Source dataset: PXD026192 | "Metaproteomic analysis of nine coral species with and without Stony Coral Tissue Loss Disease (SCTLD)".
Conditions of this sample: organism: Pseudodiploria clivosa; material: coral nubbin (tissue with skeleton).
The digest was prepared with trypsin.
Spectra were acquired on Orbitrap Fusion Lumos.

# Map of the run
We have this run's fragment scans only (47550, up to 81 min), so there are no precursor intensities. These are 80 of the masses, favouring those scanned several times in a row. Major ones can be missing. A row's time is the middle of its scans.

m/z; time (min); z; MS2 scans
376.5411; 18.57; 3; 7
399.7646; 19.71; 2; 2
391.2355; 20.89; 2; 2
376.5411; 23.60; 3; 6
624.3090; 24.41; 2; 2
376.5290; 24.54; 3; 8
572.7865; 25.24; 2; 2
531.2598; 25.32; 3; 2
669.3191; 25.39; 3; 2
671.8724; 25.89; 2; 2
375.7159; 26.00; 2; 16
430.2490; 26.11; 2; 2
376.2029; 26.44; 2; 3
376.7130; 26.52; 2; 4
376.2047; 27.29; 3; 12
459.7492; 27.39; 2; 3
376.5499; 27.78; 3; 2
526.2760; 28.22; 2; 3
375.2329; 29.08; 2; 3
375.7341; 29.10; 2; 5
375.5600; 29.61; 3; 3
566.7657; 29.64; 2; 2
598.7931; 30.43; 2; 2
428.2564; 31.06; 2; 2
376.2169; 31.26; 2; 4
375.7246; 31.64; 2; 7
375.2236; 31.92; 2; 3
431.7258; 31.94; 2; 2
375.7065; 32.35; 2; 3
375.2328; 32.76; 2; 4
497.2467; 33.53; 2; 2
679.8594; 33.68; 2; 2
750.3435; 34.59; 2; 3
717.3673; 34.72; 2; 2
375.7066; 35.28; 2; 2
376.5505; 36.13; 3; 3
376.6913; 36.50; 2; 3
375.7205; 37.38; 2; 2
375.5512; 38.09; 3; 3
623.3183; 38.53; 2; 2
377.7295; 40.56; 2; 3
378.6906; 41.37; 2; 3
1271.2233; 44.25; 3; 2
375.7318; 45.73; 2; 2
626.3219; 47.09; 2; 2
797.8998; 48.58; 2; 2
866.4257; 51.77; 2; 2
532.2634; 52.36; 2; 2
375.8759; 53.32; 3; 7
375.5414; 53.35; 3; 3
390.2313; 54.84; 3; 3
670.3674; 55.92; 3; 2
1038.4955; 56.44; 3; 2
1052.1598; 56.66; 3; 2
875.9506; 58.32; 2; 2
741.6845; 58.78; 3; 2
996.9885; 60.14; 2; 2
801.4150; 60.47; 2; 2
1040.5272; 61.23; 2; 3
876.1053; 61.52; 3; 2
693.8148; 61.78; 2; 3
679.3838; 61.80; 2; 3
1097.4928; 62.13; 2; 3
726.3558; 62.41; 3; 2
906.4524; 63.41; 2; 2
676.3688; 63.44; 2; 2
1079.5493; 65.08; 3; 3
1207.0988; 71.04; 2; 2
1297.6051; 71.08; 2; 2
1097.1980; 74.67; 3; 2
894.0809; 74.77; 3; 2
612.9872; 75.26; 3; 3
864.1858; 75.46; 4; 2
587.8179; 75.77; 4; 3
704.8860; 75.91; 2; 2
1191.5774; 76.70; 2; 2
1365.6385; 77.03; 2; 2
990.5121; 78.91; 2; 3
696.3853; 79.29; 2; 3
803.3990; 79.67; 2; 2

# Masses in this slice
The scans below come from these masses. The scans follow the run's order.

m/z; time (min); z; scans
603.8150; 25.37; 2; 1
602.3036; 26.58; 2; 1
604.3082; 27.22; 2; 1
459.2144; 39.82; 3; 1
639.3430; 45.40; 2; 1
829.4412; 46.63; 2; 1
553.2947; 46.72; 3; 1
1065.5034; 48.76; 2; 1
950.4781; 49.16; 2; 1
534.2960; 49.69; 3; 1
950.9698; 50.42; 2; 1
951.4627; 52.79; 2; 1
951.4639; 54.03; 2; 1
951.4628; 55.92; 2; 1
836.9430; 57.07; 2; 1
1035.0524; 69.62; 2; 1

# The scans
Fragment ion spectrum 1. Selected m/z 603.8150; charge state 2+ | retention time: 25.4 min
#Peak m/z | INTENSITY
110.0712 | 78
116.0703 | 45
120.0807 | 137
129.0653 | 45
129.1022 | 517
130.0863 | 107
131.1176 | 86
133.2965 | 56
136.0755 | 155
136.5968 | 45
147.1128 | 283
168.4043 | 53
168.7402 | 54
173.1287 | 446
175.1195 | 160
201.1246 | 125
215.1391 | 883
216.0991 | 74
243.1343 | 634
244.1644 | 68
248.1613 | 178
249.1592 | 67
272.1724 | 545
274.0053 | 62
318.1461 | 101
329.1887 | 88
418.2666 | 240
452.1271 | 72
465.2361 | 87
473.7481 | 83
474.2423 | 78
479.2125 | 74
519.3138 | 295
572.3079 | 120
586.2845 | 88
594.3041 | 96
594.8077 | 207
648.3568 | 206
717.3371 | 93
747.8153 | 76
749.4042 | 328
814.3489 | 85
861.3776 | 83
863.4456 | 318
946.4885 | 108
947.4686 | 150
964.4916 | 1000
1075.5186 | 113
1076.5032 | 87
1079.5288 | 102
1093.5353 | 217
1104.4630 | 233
ID: LETNTQ[Deamidated]TGLTK (confidence 99%)
Peak annotations:
* 129.1022 = y1-H2O
* 130.0863 = y1-NH3
* 147.1128 = y1
* 215.1391 = a2
* 216.0991 = int TN
* 243.1343 = b2
* 248.1613 = y2
* 418.2666 = y4
* 473.7481 = y9-H2O 2+
* 474.2423 = y9-NH3 2+
* 519.3138 = y5
* 594.8077 = parent-H2O 2+
* 648.3568 = y6
* 749.4042 = y7
* 863.4456 = y8
* 946.4885 = y9-H2O
* 947.4686 = y9-NH3
* 964.4916 = y9
* 1075.5186 = y10-H2O
* 1076.5032 = y10-NH3
* 1093.5353 = y10

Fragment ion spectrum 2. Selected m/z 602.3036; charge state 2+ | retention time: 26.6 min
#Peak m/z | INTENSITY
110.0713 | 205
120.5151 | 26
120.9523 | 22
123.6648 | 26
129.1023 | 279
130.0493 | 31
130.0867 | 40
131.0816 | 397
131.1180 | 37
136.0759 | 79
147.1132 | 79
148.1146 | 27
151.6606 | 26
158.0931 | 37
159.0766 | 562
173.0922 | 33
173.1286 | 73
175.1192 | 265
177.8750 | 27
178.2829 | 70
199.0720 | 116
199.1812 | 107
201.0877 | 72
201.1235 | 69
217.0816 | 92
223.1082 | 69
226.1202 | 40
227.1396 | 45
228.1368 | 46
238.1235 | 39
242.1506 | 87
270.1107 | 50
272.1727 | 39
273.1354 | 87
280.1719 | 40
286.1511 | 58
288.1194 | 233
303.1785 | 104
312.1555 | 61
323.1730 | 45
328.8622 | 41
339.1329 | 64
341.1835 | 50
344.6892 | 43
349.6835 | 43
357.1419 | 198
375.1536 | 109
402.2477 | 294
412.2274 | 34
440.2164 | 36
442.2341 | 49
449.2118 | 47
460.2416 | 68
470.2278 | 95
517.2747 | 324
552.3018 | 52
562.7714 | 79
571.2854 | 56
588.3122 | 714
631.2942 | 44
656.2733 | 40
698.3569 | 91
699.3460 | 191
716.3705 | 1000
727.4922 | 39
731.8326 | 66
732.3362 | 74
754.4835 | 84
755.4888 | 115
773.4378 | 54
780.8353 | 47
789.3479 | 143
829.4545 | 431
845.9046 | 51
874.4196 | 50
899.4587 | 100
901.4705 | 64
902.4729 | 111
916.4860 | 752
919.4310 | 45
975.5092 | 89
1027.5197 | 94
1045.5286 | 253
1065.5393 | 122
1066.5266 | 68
ID: SAESLQAN[Deamidated]VQR (confidence 99%)
Peak annotations:
* 131.0816 = a2
* 158.0931 = y1-NH3
* 159.0766 = b2
* 173.0922 = int AE-CO
* 173.1286 = int SL-CO
* 175.1192 = y1
* 199.0720 = int ES-H2O
* 201.0877 = int AE
* 201.1235 = int SL
* 217.0816 = int ES
* 228.1368 = int VQ
* 242.1506 = int LQ
* 270.1107 = b3-H2O
* 286.1511 = y2-NH3
* 288.1194 = b3
* 303.1785 = y2
* 357.1419 = b4-H2O
* 375.1536 = b4
* 402.2477 = y3
* 470.2278 = b5-H2O
* 517.2747 = y4
* 571.2854 = y5-NH3
* 588.3122 = y5
* 699.3460 = y6-NH3
* 716.3705 = y6
* 829.4545 = y7
* 899.4587 = y8-NH3
* 916.4860 = y8
* 1027.5197 = y9-H2O
* 1045.5286 = y9

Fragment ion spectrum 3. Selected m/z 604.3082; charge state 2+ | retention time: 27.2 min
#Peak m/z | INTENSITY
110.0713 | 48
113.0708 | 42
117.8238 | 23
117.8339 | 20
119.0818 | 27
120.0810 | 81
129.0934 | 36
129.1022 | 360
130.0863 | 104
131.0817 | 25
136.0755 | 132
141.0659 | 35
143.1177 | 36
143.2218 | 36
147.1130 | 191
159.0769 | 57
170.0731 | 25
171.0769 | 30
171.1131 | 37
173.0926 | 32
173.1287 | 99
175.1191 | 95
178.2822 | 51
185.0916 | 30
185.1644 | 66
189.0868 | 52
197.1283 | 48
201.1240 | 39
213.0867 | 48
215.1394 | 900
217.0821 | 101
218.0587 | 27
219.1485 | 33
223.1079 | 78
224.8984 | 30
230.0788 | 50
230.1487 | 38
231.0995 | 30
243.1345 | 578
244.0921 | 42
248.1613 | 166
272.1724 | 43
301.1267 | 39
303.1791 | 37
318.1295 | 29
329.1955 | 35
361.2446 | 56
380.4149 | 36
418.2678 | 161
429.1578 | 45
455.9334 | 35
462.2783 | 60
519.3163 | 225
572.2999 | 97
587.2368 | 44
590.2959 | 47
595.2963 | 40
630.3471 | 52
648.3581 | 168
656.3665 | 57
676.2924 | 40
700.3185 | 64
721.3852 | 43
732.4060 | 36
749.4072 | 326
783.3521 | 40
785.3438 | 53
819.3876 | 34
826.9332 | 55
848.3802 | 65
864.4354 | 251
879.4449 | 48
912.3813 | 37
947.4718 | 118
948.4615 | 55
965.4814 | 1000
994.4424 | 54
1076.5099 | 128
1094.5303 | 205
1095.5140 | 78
Against scan 1, this peptide measures about 0.99 Da heavier. Recurring here: that scan's b2, y1, y2, y4, y5, y6 and y7. Shifted by that mass: that scan's y8 to 864.4354, y9 to 965.4814, y10 to 1094.5303.
ID: LETN[Deamidated]TQ[Deamidated]TGLTK (confidence 99%)
Peak annotations:
* 129.1022 = y1-H2O
* 130.0863 = y1-NH3
* 131.0817 = int TG-CO
* 141.0659 = int TG-H2O
* 143.1177 = int GL-CO
* 147.1130 = y1
* 159.0769 = int TG
* 171.1131 = int GL
* 189.0868 = int TN[Deamidated]-CO
* 213.0867 = int ET-H2O
* 215.1394 = a2
* 217.0821 = int TN[Deamidated]
* 230.1487 = y2-H2O
* 231.0995 = int ET
* 243.1345 = b2
* 248.1613 = y2
* 318.1295 = int TN[Deamidated]T
* 361.2446 = y3
* 418.2678 = y4
* 519.3163 = y5
* 630.3471 = y6-H2O
* 648.3581 = y6
* 749.4072 = y7
* 864.4354 = y8
* 947.4718 = y9-H2O
* 948.4615 = y9-NH3
* 965.4814 = y9
* 1076.5099 = y10-H2O
* 1094.5303 = y10

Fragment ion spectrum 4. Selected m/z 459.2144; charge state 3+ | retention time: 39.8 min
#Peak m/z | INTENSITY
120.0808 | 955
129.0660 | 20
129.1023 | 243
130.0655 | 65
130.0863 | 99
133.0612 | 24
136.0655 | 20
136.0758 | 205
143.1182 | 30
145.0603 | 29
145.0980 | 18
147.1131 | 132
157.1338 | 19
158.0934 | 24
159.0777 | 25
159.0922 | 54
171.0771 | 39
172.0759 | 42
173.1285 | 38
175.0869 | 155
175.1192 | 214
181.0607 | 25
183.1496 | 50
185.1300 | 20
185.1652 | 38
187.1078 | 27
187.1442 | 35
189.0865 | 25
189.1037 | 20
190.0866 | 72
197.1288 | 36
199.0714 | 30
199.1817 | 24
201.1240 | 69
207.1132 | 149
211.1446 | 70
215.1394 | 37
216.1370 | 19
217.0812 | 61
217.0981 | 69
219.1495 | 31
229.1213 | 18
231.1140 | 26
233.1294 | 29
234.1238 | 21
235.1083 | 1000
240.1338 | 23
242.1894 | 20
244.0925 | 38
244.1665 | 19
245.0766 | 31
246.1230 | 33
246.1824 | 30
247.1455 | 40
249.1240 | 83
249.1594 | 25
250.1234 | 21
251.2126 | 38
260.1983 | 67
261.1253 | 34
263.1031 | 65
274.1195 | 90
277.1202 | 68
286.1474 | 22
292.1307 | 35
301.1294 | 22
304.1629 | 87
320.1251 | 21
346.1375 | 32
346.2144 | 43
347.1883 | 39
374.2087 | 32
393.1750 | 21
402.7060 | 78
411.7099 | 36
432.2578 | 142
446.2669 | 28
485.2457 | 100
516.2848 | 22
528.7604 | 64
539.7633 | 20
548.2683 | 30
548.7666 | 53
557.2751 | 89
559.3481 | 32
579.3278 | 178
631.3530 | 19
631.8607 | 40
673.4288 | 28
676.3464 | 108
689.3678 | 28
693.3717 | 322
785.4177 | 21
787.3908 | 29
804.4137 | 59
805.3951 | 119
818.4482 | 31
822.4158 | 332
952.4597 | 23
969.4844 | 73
ID: DFGSFENFKER (confidence 99%)
Peak annotations:
* 120.0808 = imm(F)
* 145.0603 = int GS
* 158.0934 = y1-NH3
* 175.1192 = y1
* 235.1083 = a2
* 244.0925 = int EN
* 249.1240 = int FE-CO
* 263.1031 = b2
* 277.1202 = int FE
* 292.1307 = a3
* 304.1629 = y2
* 320.1251 = b3
* 347.1883 = y5 2+
* 402.7060 = y6-H2O 2+
* 411.7099 = y6 2+
* 432.2578 = y3
* 485.2457 = y7 2+
* 528.7604 = y8 2+
* 548.2683 = y9-H2O 2+
* 557.2751 = y9 2+
* 579.3278 = y4
* 676.3464 = y5-NH3
* 693.3717 = y5
* 805.3951 = y6-NH3
* 822.4158 = y6
* 952.4597 = y7-NH3
* 969.4844 = y7

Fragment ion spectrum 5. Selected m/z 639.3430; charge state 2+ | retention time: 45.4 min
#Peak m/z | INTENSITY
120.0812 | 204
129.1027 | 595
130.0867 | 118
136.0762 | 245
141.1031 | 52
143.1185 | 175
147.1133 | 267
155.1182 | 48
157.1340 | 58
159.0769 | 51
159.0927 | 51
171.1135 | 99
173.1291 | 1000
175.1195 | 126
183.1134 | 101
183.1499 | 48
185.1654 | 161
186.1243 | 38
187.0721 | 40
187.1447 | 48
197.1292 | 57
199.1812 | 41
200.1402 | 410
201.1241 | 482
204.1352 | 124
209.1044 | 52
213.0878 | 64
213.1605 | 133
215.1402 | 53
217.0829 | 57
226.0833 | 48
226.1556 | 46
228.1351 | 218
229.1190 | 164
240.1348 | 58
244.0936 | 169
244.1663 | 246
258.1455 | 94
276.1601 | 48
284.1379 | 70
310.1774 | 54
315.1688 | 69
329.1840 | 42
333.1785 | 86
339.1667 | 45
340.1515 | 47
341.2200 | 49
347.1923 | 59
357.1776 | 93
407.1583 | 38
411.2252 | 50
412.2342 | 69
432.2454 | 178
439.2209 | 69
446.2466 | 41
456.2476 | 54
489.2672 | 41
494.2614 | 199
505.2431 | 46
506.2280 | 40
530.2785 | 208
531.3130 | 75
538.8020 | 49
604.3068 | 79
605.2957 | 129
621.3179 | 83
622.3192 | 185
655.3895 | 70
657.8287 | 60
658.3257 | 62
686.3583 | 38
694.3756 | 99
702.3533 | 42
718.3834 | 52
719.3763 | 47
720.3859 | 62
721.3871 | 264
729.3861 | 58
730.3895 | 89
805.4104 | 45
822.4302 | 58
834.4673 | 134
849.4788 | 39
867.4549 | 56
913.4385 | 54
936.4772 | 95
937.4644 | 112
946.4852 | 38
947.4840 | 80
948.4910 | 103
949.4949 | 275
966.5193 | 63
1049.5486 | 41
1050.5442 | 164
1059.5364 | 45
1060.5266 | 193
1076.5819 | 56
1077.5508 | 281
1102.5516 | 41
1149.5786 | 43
ID: NILN[Deamidated]QYVVEGK (confidence 98%)
Peak annotations:
* 129.1027 = y1-H2O
* 130.0867 = y1-NH3
* 136.0762 = imm(Y)
* 147.1133 = y1
* 186.1243 = y2-H2O
* 200.1402 = a2
* 204.1352 = y2
* 228.1351 = b2
* 315.1688 = y3-H2O
* 333.1785 = y3
* 341.2200 = b3
* 357.1776 = int LN[Deamidated]Q
* 407.1583 = int N[Deamidated]QY
* 432.2454 = y4
* 439.2209 = b4-NH3
* 456.2476 = b4
* 506.2280 = int N[Deamidated]QYV
* 531.3130 = y5
* 694.3756 = y6
* 805.4104 = y7-NH3
* 822.4302 = y7
* 937.4644 = y8
* 1050.5442 = y9

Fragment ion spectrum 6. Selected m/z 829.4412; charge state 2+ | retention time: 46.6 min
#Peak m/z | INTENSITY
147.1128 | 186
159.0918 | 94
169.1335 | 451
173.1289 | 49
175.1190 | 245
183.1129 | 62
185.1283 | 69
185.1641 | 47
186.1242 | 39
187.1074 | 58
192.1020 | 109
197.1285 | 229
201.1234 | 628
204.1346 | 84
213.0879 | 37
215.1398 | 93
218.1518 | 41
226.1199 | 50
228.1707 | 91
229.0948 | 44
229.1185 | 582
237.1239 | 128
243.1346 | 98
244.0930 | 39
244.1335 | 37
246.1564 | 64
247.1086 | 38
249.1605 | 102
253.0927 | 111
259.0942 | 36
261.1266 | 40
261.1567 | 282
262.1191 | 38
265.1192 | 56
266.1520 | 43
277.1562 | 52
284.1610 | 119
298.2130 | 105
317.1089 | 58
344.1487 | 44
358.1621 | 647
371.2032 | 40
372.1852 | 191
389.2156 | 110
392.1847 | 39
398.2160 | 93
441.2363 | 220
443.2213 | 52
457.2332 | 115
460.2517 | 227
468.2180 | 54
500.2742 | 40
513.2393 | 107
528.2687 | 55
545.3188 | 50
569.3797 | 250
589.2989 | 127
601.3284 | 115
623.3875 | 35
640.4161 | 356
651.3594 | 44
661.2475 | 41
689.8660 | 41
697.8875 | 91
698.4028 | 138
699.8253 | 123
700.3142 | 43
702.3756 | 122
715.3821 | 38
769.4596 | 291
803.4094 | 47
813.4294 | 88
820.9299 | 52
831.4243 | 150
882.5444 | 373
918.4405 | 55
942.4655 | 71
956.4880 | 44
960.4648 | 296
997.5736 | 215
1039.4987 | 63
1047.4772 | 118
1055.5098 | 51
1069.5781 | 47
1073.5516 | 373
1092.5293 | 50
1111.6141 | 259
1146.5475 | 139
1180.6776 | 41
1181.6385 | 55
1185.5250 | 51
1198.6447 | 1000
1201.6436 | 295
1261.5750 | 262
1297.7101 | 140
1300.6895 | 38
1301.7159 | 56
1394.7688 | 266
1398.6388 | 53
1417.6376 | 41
ID: DLEVKLEELEAQGGK (confidence 99%)
Peak annotations:
* 147.1128 = y1
* 186.1242 = y2-H2O
* 187.1074 = y2-NH3
* 201.1234 = a2
* 204.1346 = y2
* 229.1185 = b2
* 244.1335 = y3-NH3
* 261.1567 = y3
* 358.1621 = b3
* 371.2032 = y4-H2O
* 372.1852 = y4-NH3
* 389.2156 = y4
* 443.2213 = y5-NH3
* 457.2332 = b4
* 460.2517 = y5
* 500.2742 = int KLEE
* 528.2687 = y10-H2O 2+
* 589.2989 = y6
* 601.3284 = y11 2+
* 698.4028 = b6
* 702.3756 = y7
* 715.3821 = y13 2+
* 820.9299 = parent-NH3 2+
* 831.4243 = y8
* 942.4655 = y9-H2O
* 956.4880 = b8
* 960.4648 = y9
* 1069.5781 = b9
* 1073.5516 = y10
* 1201.6436 = y11
Probable co-eluting peptide: FLHDVEDEEAWIR/2 at m/z 829.90, with y1 175.1190, b3 398.2160, y4 545.3188, y6 803.4094, y8 1047.4772, y9 1146.5475, y10 1261.5750, y11 1398.6388

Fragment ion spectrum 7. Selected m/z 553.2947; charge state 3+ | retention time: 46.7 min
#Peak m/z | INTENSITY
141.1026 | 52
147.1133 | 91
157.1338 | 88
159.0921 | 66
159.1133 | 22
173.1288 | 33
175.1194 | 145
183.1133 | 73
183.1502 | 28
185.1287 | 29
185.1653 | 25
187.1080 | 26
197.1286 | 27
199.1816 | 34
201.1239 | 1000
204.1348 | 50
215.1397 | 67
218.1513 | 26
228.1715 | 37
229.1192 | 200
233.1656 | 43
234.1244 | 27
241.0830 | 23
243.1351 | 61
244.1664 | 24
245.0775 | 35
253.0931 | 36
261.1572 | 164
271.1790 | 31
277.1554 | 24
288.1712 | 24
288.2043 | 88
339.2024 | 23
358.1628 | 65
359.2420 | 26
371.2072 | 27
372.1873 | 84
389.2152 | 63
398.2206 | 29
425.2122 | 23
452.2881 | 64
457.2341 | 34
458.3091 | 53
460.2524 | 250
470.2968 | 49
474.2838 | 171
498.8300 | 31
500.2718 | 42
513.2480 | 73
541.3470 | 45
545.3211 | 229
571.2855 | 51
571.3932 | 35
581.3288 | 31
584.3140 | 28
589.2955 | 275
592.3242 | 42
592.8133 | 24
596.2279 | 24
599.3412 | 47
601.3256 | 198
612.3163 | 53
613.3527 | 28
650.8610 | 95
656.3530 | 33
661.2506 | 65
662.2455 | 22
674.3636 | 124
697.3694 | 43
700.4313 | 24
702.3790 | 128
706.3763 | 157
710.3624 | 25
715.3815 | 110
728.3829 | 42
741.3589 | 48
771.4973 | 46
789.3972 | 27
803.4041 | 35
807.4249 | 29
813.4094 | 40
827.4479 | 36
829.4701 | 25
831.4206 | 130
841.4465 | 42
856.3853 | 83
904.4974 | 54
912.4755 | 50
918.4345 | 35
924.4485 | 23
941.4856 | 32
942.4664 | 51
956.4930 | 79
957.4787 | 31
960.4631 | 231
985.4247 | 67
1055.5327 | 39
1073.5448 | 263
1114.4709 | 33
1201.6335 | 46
The same neutral mass as scan 6, in a different charge state and at about the same time. Recurring here: that scan's y6, y7, y8, y9, y10, y11, y11 2+ and y13 2+.
ID: DLEVKLEELEAQGGK (confidence 99%)
Peak annotations:
* 147.1133 = y1
* 187.1080 = y2-NH3
* 201.1239 = a2
* 204.1348 = y2
* 215.1397 = int LE-CO
* 228.1715 = int VK
* 229.1192 = b2
* 243.1351 = int LE
* 261.1572 = y3
* 358.1628 = b3
* 371.2072 = y4-H2O
* 372.1873 = y4-NH3
* 389.2152 = y4
* 457.2341 = b4
* 460.2524 = y5
* 470.2968 = int LEVK
* 500.2718 = int KLEE
* 571.2855 = y6-H2O
* 589.2955 = y6
* 592.3242 = y11-H2O 2+
* 592.8133 = y11-NH3 2+
* 601.3256 = y11 2+
* 650.8610 = y12 2+
* 702.3790 = y7
* 706.3763 = y13-H2O 2+
* 715.3815 = y13 2+
* 813.4094 = y8-H2O
* 827.4479 = b7
* 831.4206 = y8
* 956.4930 = b8
* 960.4631 = y9
* 1055.5327 = y10-H2O
* 1073.5448 = y10
* 1201.6335 = y11
Probable co-eluting peptide: FLHDVEDEEAWIR/3 at m/z 553.60, with y1 175.1194, y2 288.2043, b3 398.2206, y3 474.2838, b4 513.2480, y4 545.3211, b5 612.3163, y5 674.3636, b6 741.3589, y6 803.4041, b7 856.3853, y7 918.4345, b8 985.4247, b9 1114.4709

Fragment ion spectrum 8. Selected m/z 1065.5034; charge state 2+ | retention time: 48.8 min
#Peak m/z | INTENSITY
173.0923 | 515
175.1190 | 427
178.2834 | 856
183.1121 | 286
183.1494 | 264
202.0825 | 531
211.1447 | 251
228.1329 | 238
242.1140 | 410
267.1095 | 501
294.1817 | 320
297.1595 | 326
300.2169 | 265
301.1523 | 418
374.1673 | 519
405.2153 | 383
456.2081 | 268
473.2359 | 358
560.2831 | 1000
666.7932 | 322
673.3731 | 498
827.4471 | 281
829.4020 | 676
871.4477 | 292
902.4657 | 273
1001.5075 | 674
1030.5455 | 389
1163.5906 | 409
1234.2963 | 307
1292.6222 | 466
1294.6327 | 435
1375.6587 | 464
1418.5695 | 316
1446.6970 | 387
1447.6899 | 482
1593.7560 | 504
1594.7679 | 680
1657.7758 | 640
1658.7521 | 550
ID: ATSNVFAM[Oxidation]FDQTQIHEFK (confidence 99%)
Peak annotations:
* 173.0923 = b2
* 242.1140 = b3-H2O
* 294.1817 = y2
* 301.1523 = int SNV
* 374.1673 = b4
* 405.2153 = y3-H2O
* 456.2081 = b5-NH3
* 473.2359 = b5
* 560.2831 = y4
* 673.3731 = y5
* 829.4020 = y13 2+
* 902.4657 = y7
* 1030.5455 = y8
* 1292.6222 = y10
* 1375.6587 = y11-CH4SO
* 1446.6970 = y12-CH4SO
* 1447.6899 = y12-CH4SO isotope
* 1657.7758 = y13

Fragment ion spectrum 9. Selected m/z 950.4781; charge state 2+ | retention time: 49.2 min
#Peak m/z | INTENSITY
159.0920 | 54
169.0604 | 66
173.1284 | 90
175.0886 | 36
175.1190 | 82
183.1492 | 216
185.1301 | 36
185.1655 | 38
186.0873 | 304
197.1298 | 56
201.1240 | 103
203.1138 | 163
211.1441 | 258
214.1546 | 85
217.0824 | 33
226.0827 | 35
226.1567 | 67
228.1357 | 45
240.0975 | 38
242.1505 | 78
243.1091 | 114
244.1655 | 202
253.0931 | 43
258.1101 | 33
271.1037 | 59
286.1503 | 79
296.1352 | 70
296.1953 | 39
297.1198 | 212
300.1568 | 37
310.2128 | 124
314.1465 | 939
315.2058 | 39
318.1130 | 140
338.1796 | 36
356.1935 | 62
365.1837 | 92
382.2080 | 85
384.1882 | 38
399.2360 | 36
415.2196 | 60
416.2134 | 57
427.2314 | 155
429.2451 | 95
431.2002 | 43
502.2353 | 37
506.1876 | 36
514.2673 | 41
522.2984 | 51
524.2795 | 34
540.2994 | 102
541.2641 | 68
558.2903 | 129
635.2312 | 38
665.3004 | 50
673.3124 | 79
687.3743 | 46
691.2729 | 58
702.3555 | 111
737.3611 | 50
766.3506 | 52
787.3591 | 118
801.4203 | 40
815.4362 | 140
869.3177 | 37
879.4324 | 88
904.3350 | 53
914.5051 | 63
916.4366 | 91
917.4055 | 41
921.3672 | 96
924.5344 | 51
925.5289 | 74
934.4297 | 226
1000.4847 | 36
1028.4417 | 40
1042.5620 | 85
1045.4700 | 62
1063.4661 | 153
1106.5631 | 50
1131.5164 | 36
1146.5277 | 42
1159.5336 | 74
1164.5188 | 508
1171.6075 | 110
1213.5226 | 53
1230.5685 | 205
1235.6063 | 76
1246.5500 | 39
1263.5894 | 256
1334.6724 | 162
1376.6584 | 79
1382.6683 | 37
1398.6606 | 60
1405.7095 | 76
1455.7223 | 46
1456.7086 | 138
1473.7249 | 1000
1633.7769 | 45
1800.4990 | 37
ID: ANQLPLVTEFNDENAPK (confidence 99%)
Peak annotations:
* 169.0604 = b2-NH3
* 173.1284 = int VT-CO
* 183.1492 = int LP-CO
* 186.0873 = b2
* 201.1240 = int VT
* 211.1441 = int LP
* 214.1546 = int QL-CO
* 226.1567 = y2-H2O
* 242.1505 = int QL
* 243.1091 = int NQ
* 244.1655 = y2
* 286.1503 = a3
* 296.1352 = b3-H2O
* 297.1198 = b3-NH3
* 310.2128 = int PLV
* 314.1465 = b3
* 315.2058 = y3
* 356.1935 = int NQL
* 399.2360 = a4
* 427.2314 = b4
* 429.2451 = y4
* 506.1876 = int EFND
* 524.2795 = b5
* 540.2994 = int PLVTE
* 541.2641 = y5-NH3
* 558.2903 = y5
* 673.3124 = y6
* 687.3743 = int PLVTEF
* 737.3611 = y13 2+
* 787.3591 = y7
* 917.4055 = y8-NH3
* 934.4297 = y8
* 1045.4700 = y9-H2O
* 1063.4661 = y9
* 1164.5188 = y10
* 1246.5500 = y11-NH3
* 1263.5894 = y11
* 1376.6584 = y12
* 1455.7223 = y13-H2O
* 1456.7086 = y13-NH3
* 1473.7249 = y13

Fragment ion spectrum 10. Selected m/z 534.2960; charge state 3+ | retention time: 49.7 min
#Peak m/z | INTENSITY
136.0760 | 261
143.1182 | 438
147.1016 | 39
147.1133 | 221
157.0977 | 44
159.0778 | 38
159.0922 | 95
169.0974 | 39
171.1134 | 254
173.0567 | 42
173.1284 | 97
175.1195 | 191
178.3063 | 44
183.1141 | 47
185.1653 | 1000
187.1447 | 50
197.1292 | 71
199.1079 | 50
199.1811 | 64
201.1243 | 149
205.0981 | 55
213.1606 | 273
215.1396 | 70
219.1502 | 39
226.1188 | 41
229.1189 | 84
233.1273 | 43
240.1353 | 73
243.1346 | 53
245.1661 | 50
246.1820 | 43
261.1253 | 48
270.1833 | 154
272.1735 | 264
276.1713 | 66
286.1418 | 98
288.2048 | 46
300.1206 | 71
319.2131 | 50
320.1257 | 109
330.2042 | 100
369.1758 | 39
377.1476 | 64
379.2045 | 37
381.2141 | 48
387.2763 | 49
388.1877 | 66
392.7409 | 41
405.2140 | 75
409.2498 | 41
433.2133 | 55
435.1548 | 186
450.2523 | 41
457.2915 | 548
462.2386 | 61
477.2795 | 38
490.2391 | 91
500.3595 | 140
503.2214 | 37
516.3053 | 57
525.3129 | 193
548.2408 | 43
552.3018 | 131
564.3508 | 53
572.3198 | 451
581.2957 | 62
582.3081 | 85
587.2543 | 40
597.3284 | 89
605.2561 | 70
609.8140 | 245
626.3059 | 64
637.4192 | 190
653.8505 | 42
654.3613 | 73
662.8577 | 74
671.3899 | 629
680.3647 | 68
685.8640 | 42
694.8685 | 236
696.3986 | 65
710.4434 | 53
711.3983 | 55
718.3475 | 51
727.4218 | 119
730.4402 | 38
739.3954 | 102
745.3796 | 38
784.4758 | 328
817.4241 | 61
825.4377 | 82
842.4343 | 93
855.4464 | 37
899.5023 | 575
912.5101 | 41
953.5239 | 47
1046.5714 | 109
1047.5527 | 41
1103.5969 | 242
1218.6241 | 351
ID: LVGIN[Deamidated]GFDIVDGKPR (confidence 99%)
Peak annotations:
* 143.1182 = int GI-CO
* 157.0977 = int VG
* 171.1134 = int GI
* 173.0567 = int N[Deamidated]G
* 175.1195 = y1
* 185.1653 = a2
* 201.1243 = int IN[Deamidated]-CO
* 205.0981 = int GF
* 213.1606 = b2
* 229.1189 = int IN[Deamidated]
* 270.1833 = b3
* 272.1735 = y2
* 286.1418 = int GIN[Deamidated]
* 320.1257 = int N[Deamidated]GF
* 392.7409 = y7 2+
* 433.2133 = int IN[Deamidated]GF
* 435.1548 = int N[Deamidated]GFD
* 450.2523 = y8 2+
* 457.2915 = y4
* 552.3018 = y10 2+
* 572.3198 = y5
* 609.8140 = y11 2+
* 654.3613 = y6-NH3
* 671.3899 = y6
* 685.8640 = y13-H2O 2+
* 694.8685 = y13 2+
* 784.4758 = y7
* 817.4241 = b8
* 899.5023 = y8
* 1046.5714 = y9
* 1103.5969 = y10
* 1218.6241 = y11

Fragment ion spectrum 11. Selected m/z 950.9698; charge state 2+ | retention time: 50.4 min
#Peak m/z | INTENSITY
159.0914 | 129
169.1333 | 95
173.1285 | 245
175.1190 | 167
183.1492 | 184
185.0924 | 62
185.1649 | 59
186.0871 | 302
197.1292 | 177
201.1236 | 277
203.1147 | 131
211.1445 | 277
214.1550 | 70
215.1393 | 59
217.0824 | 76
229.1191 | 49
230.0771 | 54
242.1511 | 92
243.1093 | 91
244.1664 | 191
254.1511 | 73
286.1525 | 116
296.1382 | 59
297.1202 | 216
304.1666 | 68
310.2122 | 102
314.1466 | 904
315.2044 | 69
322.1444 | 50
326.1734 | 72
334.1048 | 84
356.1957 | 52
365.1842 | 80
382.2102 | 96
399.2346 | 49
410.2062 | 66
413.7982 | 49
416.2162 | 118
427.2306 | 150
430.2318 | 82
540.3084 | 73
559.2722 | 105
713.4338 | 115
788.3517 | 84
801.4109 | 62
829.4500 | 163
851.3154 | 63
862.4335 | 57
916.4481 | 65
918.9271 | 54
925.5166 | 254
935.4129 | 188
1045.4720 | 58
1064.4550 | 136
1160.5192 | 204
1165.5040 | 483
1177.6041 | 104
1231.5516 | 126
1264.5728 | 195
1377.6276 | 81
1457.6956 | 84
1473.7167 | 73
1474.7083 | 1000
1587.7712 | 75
Relative to scan 9, the neutral mass is about 0.98 Da heavier. The peaks in common include scan 9's b2, b3, b4, y2 and y3. Shifted by that mass: that scan's y4 to 430.2318, y5 to 559.2722, y7 to 788.3517, y8 to 935.4129, y9 to 1064.4550.
ID: ANQLPLVTEFNDEN[Deamidated]APK (confidence 98%)
Peak annotations:
* 173.1285 = int VT-CO
* 183.1492 = int LP-CO
* 186.0871 = b2
* 201.1236 = int VT
* 211.1445 = int LP
* 214.1550 = int QL-CO
* 230.0771 = int ND
* 242.1511 = int QL
* 243.1093 = int NQ
* 244.1664 = y2
* 286.1525 = a3
* 296.1382 = b3-H2O
* 297.1202 = b3-NH3
* 310.2122 = int PLV
* 314.1466 = b3
* 315.2044 = y3
* 356.1957 = int NQL
* 399.2346 = a4
* 410.2062 = b4-NH3
* 427.2306 = b4
* 430.2318 = y4
* 559.2722 = y5
* 788.3517 = y7
* 935.4129 = y8
* 1064.4550 = y9
* 1165.5040 = y10
* 1264.5728 = y11
* 1457.6956 = y13-NH3
* 1474.7083 = y13

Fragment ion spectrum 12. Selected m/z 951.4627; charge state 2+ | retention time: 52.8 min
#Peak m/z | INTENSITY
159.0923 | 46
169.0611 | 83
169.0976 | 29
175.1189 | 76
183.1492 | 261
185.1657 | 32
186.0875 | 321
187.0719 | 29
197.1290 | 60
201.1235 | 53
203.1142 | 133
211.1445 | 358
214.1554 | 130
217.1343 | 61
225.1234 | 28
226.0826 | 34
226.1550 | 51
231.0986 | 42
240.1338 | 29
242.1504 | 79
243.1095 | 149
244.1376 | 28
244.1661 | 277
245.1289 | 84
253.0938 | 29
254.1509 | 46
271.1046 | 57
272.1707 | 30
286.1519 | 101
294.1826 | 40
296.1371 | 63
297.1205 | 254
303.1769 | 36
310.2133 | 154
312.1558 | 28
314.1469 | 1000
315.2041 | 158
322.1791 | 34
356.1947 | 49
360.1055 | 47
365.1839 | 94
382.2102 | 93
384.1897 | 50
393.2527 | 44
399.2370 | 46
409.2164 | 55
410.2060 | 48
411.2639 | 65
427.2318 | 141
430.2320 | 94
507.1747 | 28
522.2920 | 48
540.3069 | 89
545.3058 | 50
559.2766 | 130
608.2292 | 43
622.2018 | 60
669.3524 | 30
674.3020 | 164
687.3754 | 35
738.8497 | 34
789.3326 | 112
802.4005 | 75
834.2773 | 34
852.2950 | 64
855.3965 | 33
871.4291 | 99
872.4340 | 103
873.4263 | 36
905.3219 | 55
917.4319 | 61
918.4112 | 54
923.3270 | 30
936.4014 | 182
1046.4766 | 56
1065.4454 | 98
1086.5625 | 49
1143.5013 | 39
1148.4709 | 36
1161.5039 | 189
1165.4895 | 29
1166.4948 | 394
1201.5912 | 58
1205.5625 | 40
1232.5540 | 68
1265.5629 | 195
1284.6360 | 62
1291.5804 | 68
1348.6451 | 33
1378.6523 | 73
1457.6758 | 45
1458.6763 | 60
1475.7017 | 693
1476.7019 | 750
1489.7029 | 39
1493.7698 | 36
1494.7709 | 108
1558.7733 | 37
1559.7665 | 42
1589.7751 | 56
Against scan 11, the neutral mass is about 0.99 Da heavier. Recurring here: scan 11's b2, b3, b4, y2, y3, y4 and y5. Moved by the same mass: that scan's y7 to 789.3326, y8 to 936.4014, y9 to 1065.4454, y10 to 1166.4948, y11 to 1265.5629.
ID: ANQLPLVTEFN[Deamidated]DEN[Deamidated]APK (confidence 99%)
Peak annotations:
* 169.0611 = b2-NH3
* 169.0976 = int AP
* 183.1492 = int LP-CO
* 186.0875 = b2
* 187.0719 = int N[Deamidated]A
* 201.1235 = int VT
* 211.1445 = int LP
* 214.1554 = int QL-CO
* 226.1550 = y2-H2O
* 231.0986 = int TE
* 242.1504 = int QL
* 243.1095 = int NQ
* 244.1661 = y2
* 286.1519 = a3
* 296.1371 = b3-H2O
* 297.1205 = b3-NH3
* 310.2133 = int PLV
* 314.1469 = b3
* 315.2041 = y3
* 356.1947 = int NQL
* 360.1055 = int N[Deamidated]DE
* 399.2370 = a4
* 410.2060 = b4-NH3
* 411.2639 = int PLVT
* 427.2318 = b4
* 430.2320 = y4
* 507.1747 = int EFN[Deamidated]D
* 540.3069 = int PLVTE
* 559.2766 = y5
* 674.3020 = y6
* 687.3754 = int PLVTEF
* 789.3326 = y7
* 936.4014 = y8
* 1065.4454 = y9
* 1148.4709 = y10-H2O
* 1166.4948 = y10
* 1265.5629 = y11
* 1378.6523 = y12
* 1457.6758 = y13-H2O
* 1458.6763 = y13-NH3
* 1475.7017 = y13
* 1476.7019 = y13 isotope

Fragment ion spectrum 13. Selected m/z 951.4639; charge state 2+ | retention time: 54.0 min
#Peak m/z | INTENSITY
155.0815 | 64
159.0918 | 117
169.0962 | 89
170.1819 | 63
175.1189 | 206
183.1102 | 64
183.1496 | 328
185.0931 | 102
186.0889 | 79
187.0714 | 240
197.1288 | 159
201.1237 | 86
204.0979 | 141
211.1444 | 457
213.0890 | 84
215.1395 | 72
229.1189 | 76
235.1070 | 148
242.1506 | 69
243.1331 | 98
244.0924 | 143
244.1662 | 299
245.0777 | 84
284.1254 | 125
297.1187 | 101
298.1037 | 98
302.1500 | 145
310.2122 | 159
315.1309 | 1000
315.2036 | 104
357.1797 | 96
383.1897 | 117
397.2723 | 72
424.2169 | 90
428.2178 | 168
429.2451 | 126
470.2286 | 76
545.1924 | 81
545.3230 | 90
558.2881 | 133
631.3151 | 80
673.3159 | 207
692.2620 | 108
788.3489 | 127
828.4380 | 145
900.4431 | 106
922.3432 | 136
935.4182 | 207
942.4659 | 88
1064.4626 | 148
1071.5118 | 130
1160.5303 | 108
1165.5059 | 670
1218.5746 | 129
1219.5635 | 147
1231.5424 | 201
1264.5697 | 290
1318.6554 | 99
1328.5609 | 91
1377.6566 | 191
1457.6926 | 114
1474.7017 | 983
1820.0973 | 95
Against scan 11, this peptide measures about 0.99 Da heavier. Shared peaks include that scan's y2, y3, y7, y8, y9, y10, y11 and y13. Moved by the same mass: scan 11's b2 to 187.0714, b3 to 315.1309, b4 to 428.2178.
ID: AN[Deamidated]QLPLVTEFN[Deamidated]DENAPK (confidence 90%)
Peak annotations:
* 169.0962 = int AP
* 183.1496 = int LP-CO
* 186.0889 = int NA
* 187.0714 = b2
* 201.1237 = int VT
* 211.1444 = int LP
* 242.1506 = int QL
* 244.0924 = int N[Deamidated]Q
* 244.1662 = y2
* 245.0777 = int DE
* 297.1187 = b3-H2O
* 298.1037 = b3-NH3
* 310.2122 = int PLV
* 315.1309 = b3
* 315.2036 = y3
* 357.1797 = int N[Deamidated]QL
* 428.2178 = b4
* 429.2451 = y4
* 558.2881 = y5
* 673.3159 = y6
* 788.3489 = y7
* 935.4182 = y8
* 942.4659 = parent-H2O 2+
* 1064.4626 = y9
* 1165.5059 = y10
* 1264.5697 = y11
* 1377.6566 = y12
* 1457.6926 = y13-NH3
* 1474.7017 = y13

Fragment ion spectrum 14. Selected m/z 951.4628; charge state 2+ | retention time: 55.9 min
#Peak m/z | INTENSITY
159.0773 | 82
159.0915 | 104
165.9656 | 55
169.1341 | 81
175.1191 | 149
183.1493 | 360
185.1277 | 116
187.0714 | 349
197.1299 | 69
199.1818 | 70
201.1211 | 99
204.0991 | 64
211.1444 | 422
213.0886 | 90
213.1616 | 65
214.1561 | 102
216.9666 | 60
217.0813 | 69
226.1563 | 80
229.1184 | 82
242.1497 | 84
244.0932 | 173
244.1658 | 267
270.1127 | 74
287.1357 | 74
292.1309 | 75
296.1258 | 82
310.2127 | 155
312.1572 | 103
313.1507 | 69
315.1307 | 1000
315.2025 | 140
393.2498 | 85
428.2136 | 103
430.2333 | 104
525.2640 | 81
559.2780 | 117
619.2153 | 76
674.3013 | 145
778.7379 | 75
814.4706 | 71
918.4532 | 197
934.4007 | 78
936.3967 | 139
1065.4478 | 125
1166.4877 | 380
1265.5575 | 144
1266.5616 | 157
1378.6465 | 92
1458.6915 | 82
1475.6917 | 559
Same precursor as scan 12, but 3 min later. The peaks in common include scan 12's y5, y6, y8, y9, y10, y11, y12 and y13.
ID: ANQLPLVTEFN[Deamidated]DEN[Deamidated]APK (confidence 98%)
Peak annotations:
* 226.1563 = y2-H2O
* 244.1658 = y2
* 310.2127 = int PLV
* 315.2025 = y3
* 430.2333 = y4
* 559.2780 = y5
* 674.3013 = y6
* 936.3967 = y8
* 1065.4478 = y9
* 1166.4877 = y10
* 1265.5575 = y11
* 1266.5616 = y11 isotope
* 1378.6465 = y12
* 1475.6917 = y13

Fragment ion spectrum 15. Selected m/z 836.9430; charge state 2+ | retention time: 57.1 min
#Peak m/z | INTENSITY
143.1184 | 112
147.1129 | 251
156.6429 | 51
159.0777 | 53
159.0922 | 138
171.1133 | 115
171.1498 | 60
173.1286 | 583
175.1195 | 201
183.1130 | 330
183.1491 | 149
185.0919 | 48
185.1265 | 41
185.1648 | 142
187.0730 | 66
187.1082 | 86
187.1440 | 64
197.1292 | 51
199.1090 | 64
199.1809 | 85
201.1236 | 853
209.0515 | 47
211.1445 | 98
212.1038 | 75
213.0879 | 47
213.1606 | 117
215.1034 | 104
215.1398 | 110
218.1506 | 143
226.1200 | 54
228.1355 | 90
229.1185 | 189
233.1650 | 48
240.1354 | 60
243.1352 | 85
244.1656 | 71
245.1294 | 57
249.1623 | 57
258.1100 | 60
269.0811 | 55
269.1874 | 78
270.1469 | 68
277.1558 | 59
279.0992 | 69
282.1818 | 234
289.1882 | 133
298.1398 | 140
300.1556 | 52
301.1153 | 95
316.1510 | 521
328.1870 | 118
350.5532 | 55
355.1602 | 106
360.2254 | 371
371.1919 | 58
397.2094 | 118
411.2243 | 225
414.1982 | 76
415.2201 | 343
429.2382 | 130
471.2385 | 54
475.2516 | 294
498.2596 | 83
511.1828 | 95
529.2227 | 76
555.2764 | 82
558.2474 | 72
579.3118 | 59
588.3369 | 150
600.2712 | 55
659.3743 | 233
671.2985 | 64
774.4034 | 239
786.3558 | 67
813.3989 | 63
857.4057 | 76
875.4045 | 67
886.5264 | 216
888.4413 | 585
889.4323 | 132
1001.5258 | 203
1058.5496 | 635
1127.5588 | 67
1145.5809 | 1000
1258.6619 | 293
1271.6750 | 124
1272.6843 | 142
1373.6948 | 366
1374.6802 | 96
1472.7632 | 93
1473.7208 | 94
ID: VTVDLSGINDALDAAAK (confidence 99%)
Peak annotations:
* 143.1184 = int GI-CO
* 147.1129 = y1
* 159.0777 = int DA-CO
* 171.1133 = int GI
* 173.1286 = a2
* 183.1130 = b2-H2O
* 187.0730 = int DA
* 187.1082 = int VD-CO
* 201.1236 = b2
* 215.1034 = int VD
* 218.1506 = y2
* 228.1355 = int IN
* 229.1185 = int DL
* 258.1100 = int DAA
* 282.1818 = b3-H2O
* 289.1882 = y3
* 298.1398 = int TVD-H2O
* 300.1556 = int DAL
* 301.1153 = int NDA
* 316.1510 = int TVD
* 328.1870 = int VDL
* 360.2254 = y4
* 371.1919 = int ALDA
* 397.2094 = b4-H2O
* 414.1982 = int INDA
* 415.2201 = b4
* 429.2382 = int TVDL
* 475.2516 = y5
* 588.3369 = y6
* 659.3743 = y7
* 774.4034 = y8
* 888.4413 = y9
* 1001.5258 = y10
* 1058.5496 = y11
* 1145.5809 = y12
* 1258.6619 = y13
* 1373.6948 = y14
* 1472.7632 = y15

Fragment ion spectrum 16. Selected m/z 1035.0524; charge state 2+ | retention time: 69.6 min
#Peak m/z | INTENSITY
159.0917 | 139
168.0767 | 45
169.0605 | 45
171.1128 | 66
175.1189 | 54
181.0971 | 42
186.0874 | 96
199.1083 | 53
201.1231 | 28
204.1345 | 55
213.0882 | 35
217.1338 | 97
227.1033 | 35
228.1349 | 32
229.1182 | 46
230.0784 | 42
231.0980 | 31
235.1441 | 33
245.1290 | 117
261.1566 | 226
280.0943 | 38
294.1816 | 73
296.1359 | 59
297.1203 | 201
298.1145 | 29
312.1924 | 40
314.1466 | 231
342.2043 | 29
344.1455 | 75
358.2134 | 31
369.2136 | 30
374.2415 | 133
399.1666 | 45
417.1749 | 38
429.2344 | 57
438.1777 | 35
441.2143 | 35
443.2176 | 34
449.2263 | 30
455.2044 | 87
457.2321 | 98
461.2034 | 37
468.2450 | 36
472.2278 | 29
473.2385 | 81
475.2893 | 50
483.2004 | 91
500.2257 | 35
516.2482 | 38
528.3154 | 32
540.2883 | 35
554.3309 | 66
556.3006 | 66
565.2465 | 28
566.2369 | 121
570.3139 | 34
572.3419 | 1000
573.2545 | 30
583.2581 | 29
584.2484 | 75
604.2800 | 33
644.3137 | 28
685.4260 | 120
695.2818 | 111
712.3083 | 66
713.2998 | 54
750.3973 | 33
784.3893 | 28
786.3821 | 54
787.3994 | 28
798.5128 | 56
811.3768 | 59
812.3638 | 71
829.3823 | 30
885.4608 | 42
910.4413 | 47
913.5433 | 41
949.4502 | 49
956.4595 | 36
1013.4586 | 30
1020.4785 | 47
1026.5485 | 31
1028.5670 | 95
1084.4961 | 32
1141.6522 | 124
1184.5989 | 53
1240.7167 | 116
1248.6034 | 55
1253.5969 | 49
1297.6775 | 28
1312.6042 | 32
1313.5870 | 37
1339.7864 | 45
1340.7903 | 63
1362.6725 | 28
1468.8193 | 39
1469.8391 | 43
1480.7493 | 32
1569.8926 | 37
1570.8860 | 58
ID: no peptide assigned

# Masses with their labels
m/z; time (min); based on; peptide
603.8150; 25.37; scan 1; LETNTQ[Deamidated]TGLTK
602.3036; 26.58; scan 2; SAESLQAN[Deamidated]VQR
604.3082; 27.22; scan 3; LETN[Deamidated]TQ[Deamidated]TGLTK
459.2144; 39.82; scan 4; DFGSFENFKER
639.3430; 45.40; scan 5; NILN[Deamidated]QYVVEGK
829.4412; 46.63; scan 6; DLEVKLEELEAQGGK
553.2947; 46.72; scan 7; DLEVKLEELEAQGGK
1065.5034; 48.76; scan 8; ATSNVFAM[Oxidation]FDQTQIHEFK
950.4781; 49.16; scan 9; ANQLPLVTEFNDENAPK
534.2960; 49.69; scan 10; LVGIN[Deamidated]GFDIVDGKPR
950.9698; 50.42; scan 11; ANQLPLVTEFNDEN[Deamidated]APK
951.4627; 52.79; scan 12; ANQLPLVTEFN[Deamidated]DEN[Deamidated]APK
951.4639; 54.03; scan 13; AN[Deamidated]QLPLVTEFN[Deamidated]DENAPK
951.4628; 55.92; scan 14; ANQLPLVTEFN[Deamidated]DEN[Deamidated]APK
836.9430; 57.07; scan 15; VTVDLSGINDALDAAAK
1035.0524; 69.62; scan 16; no label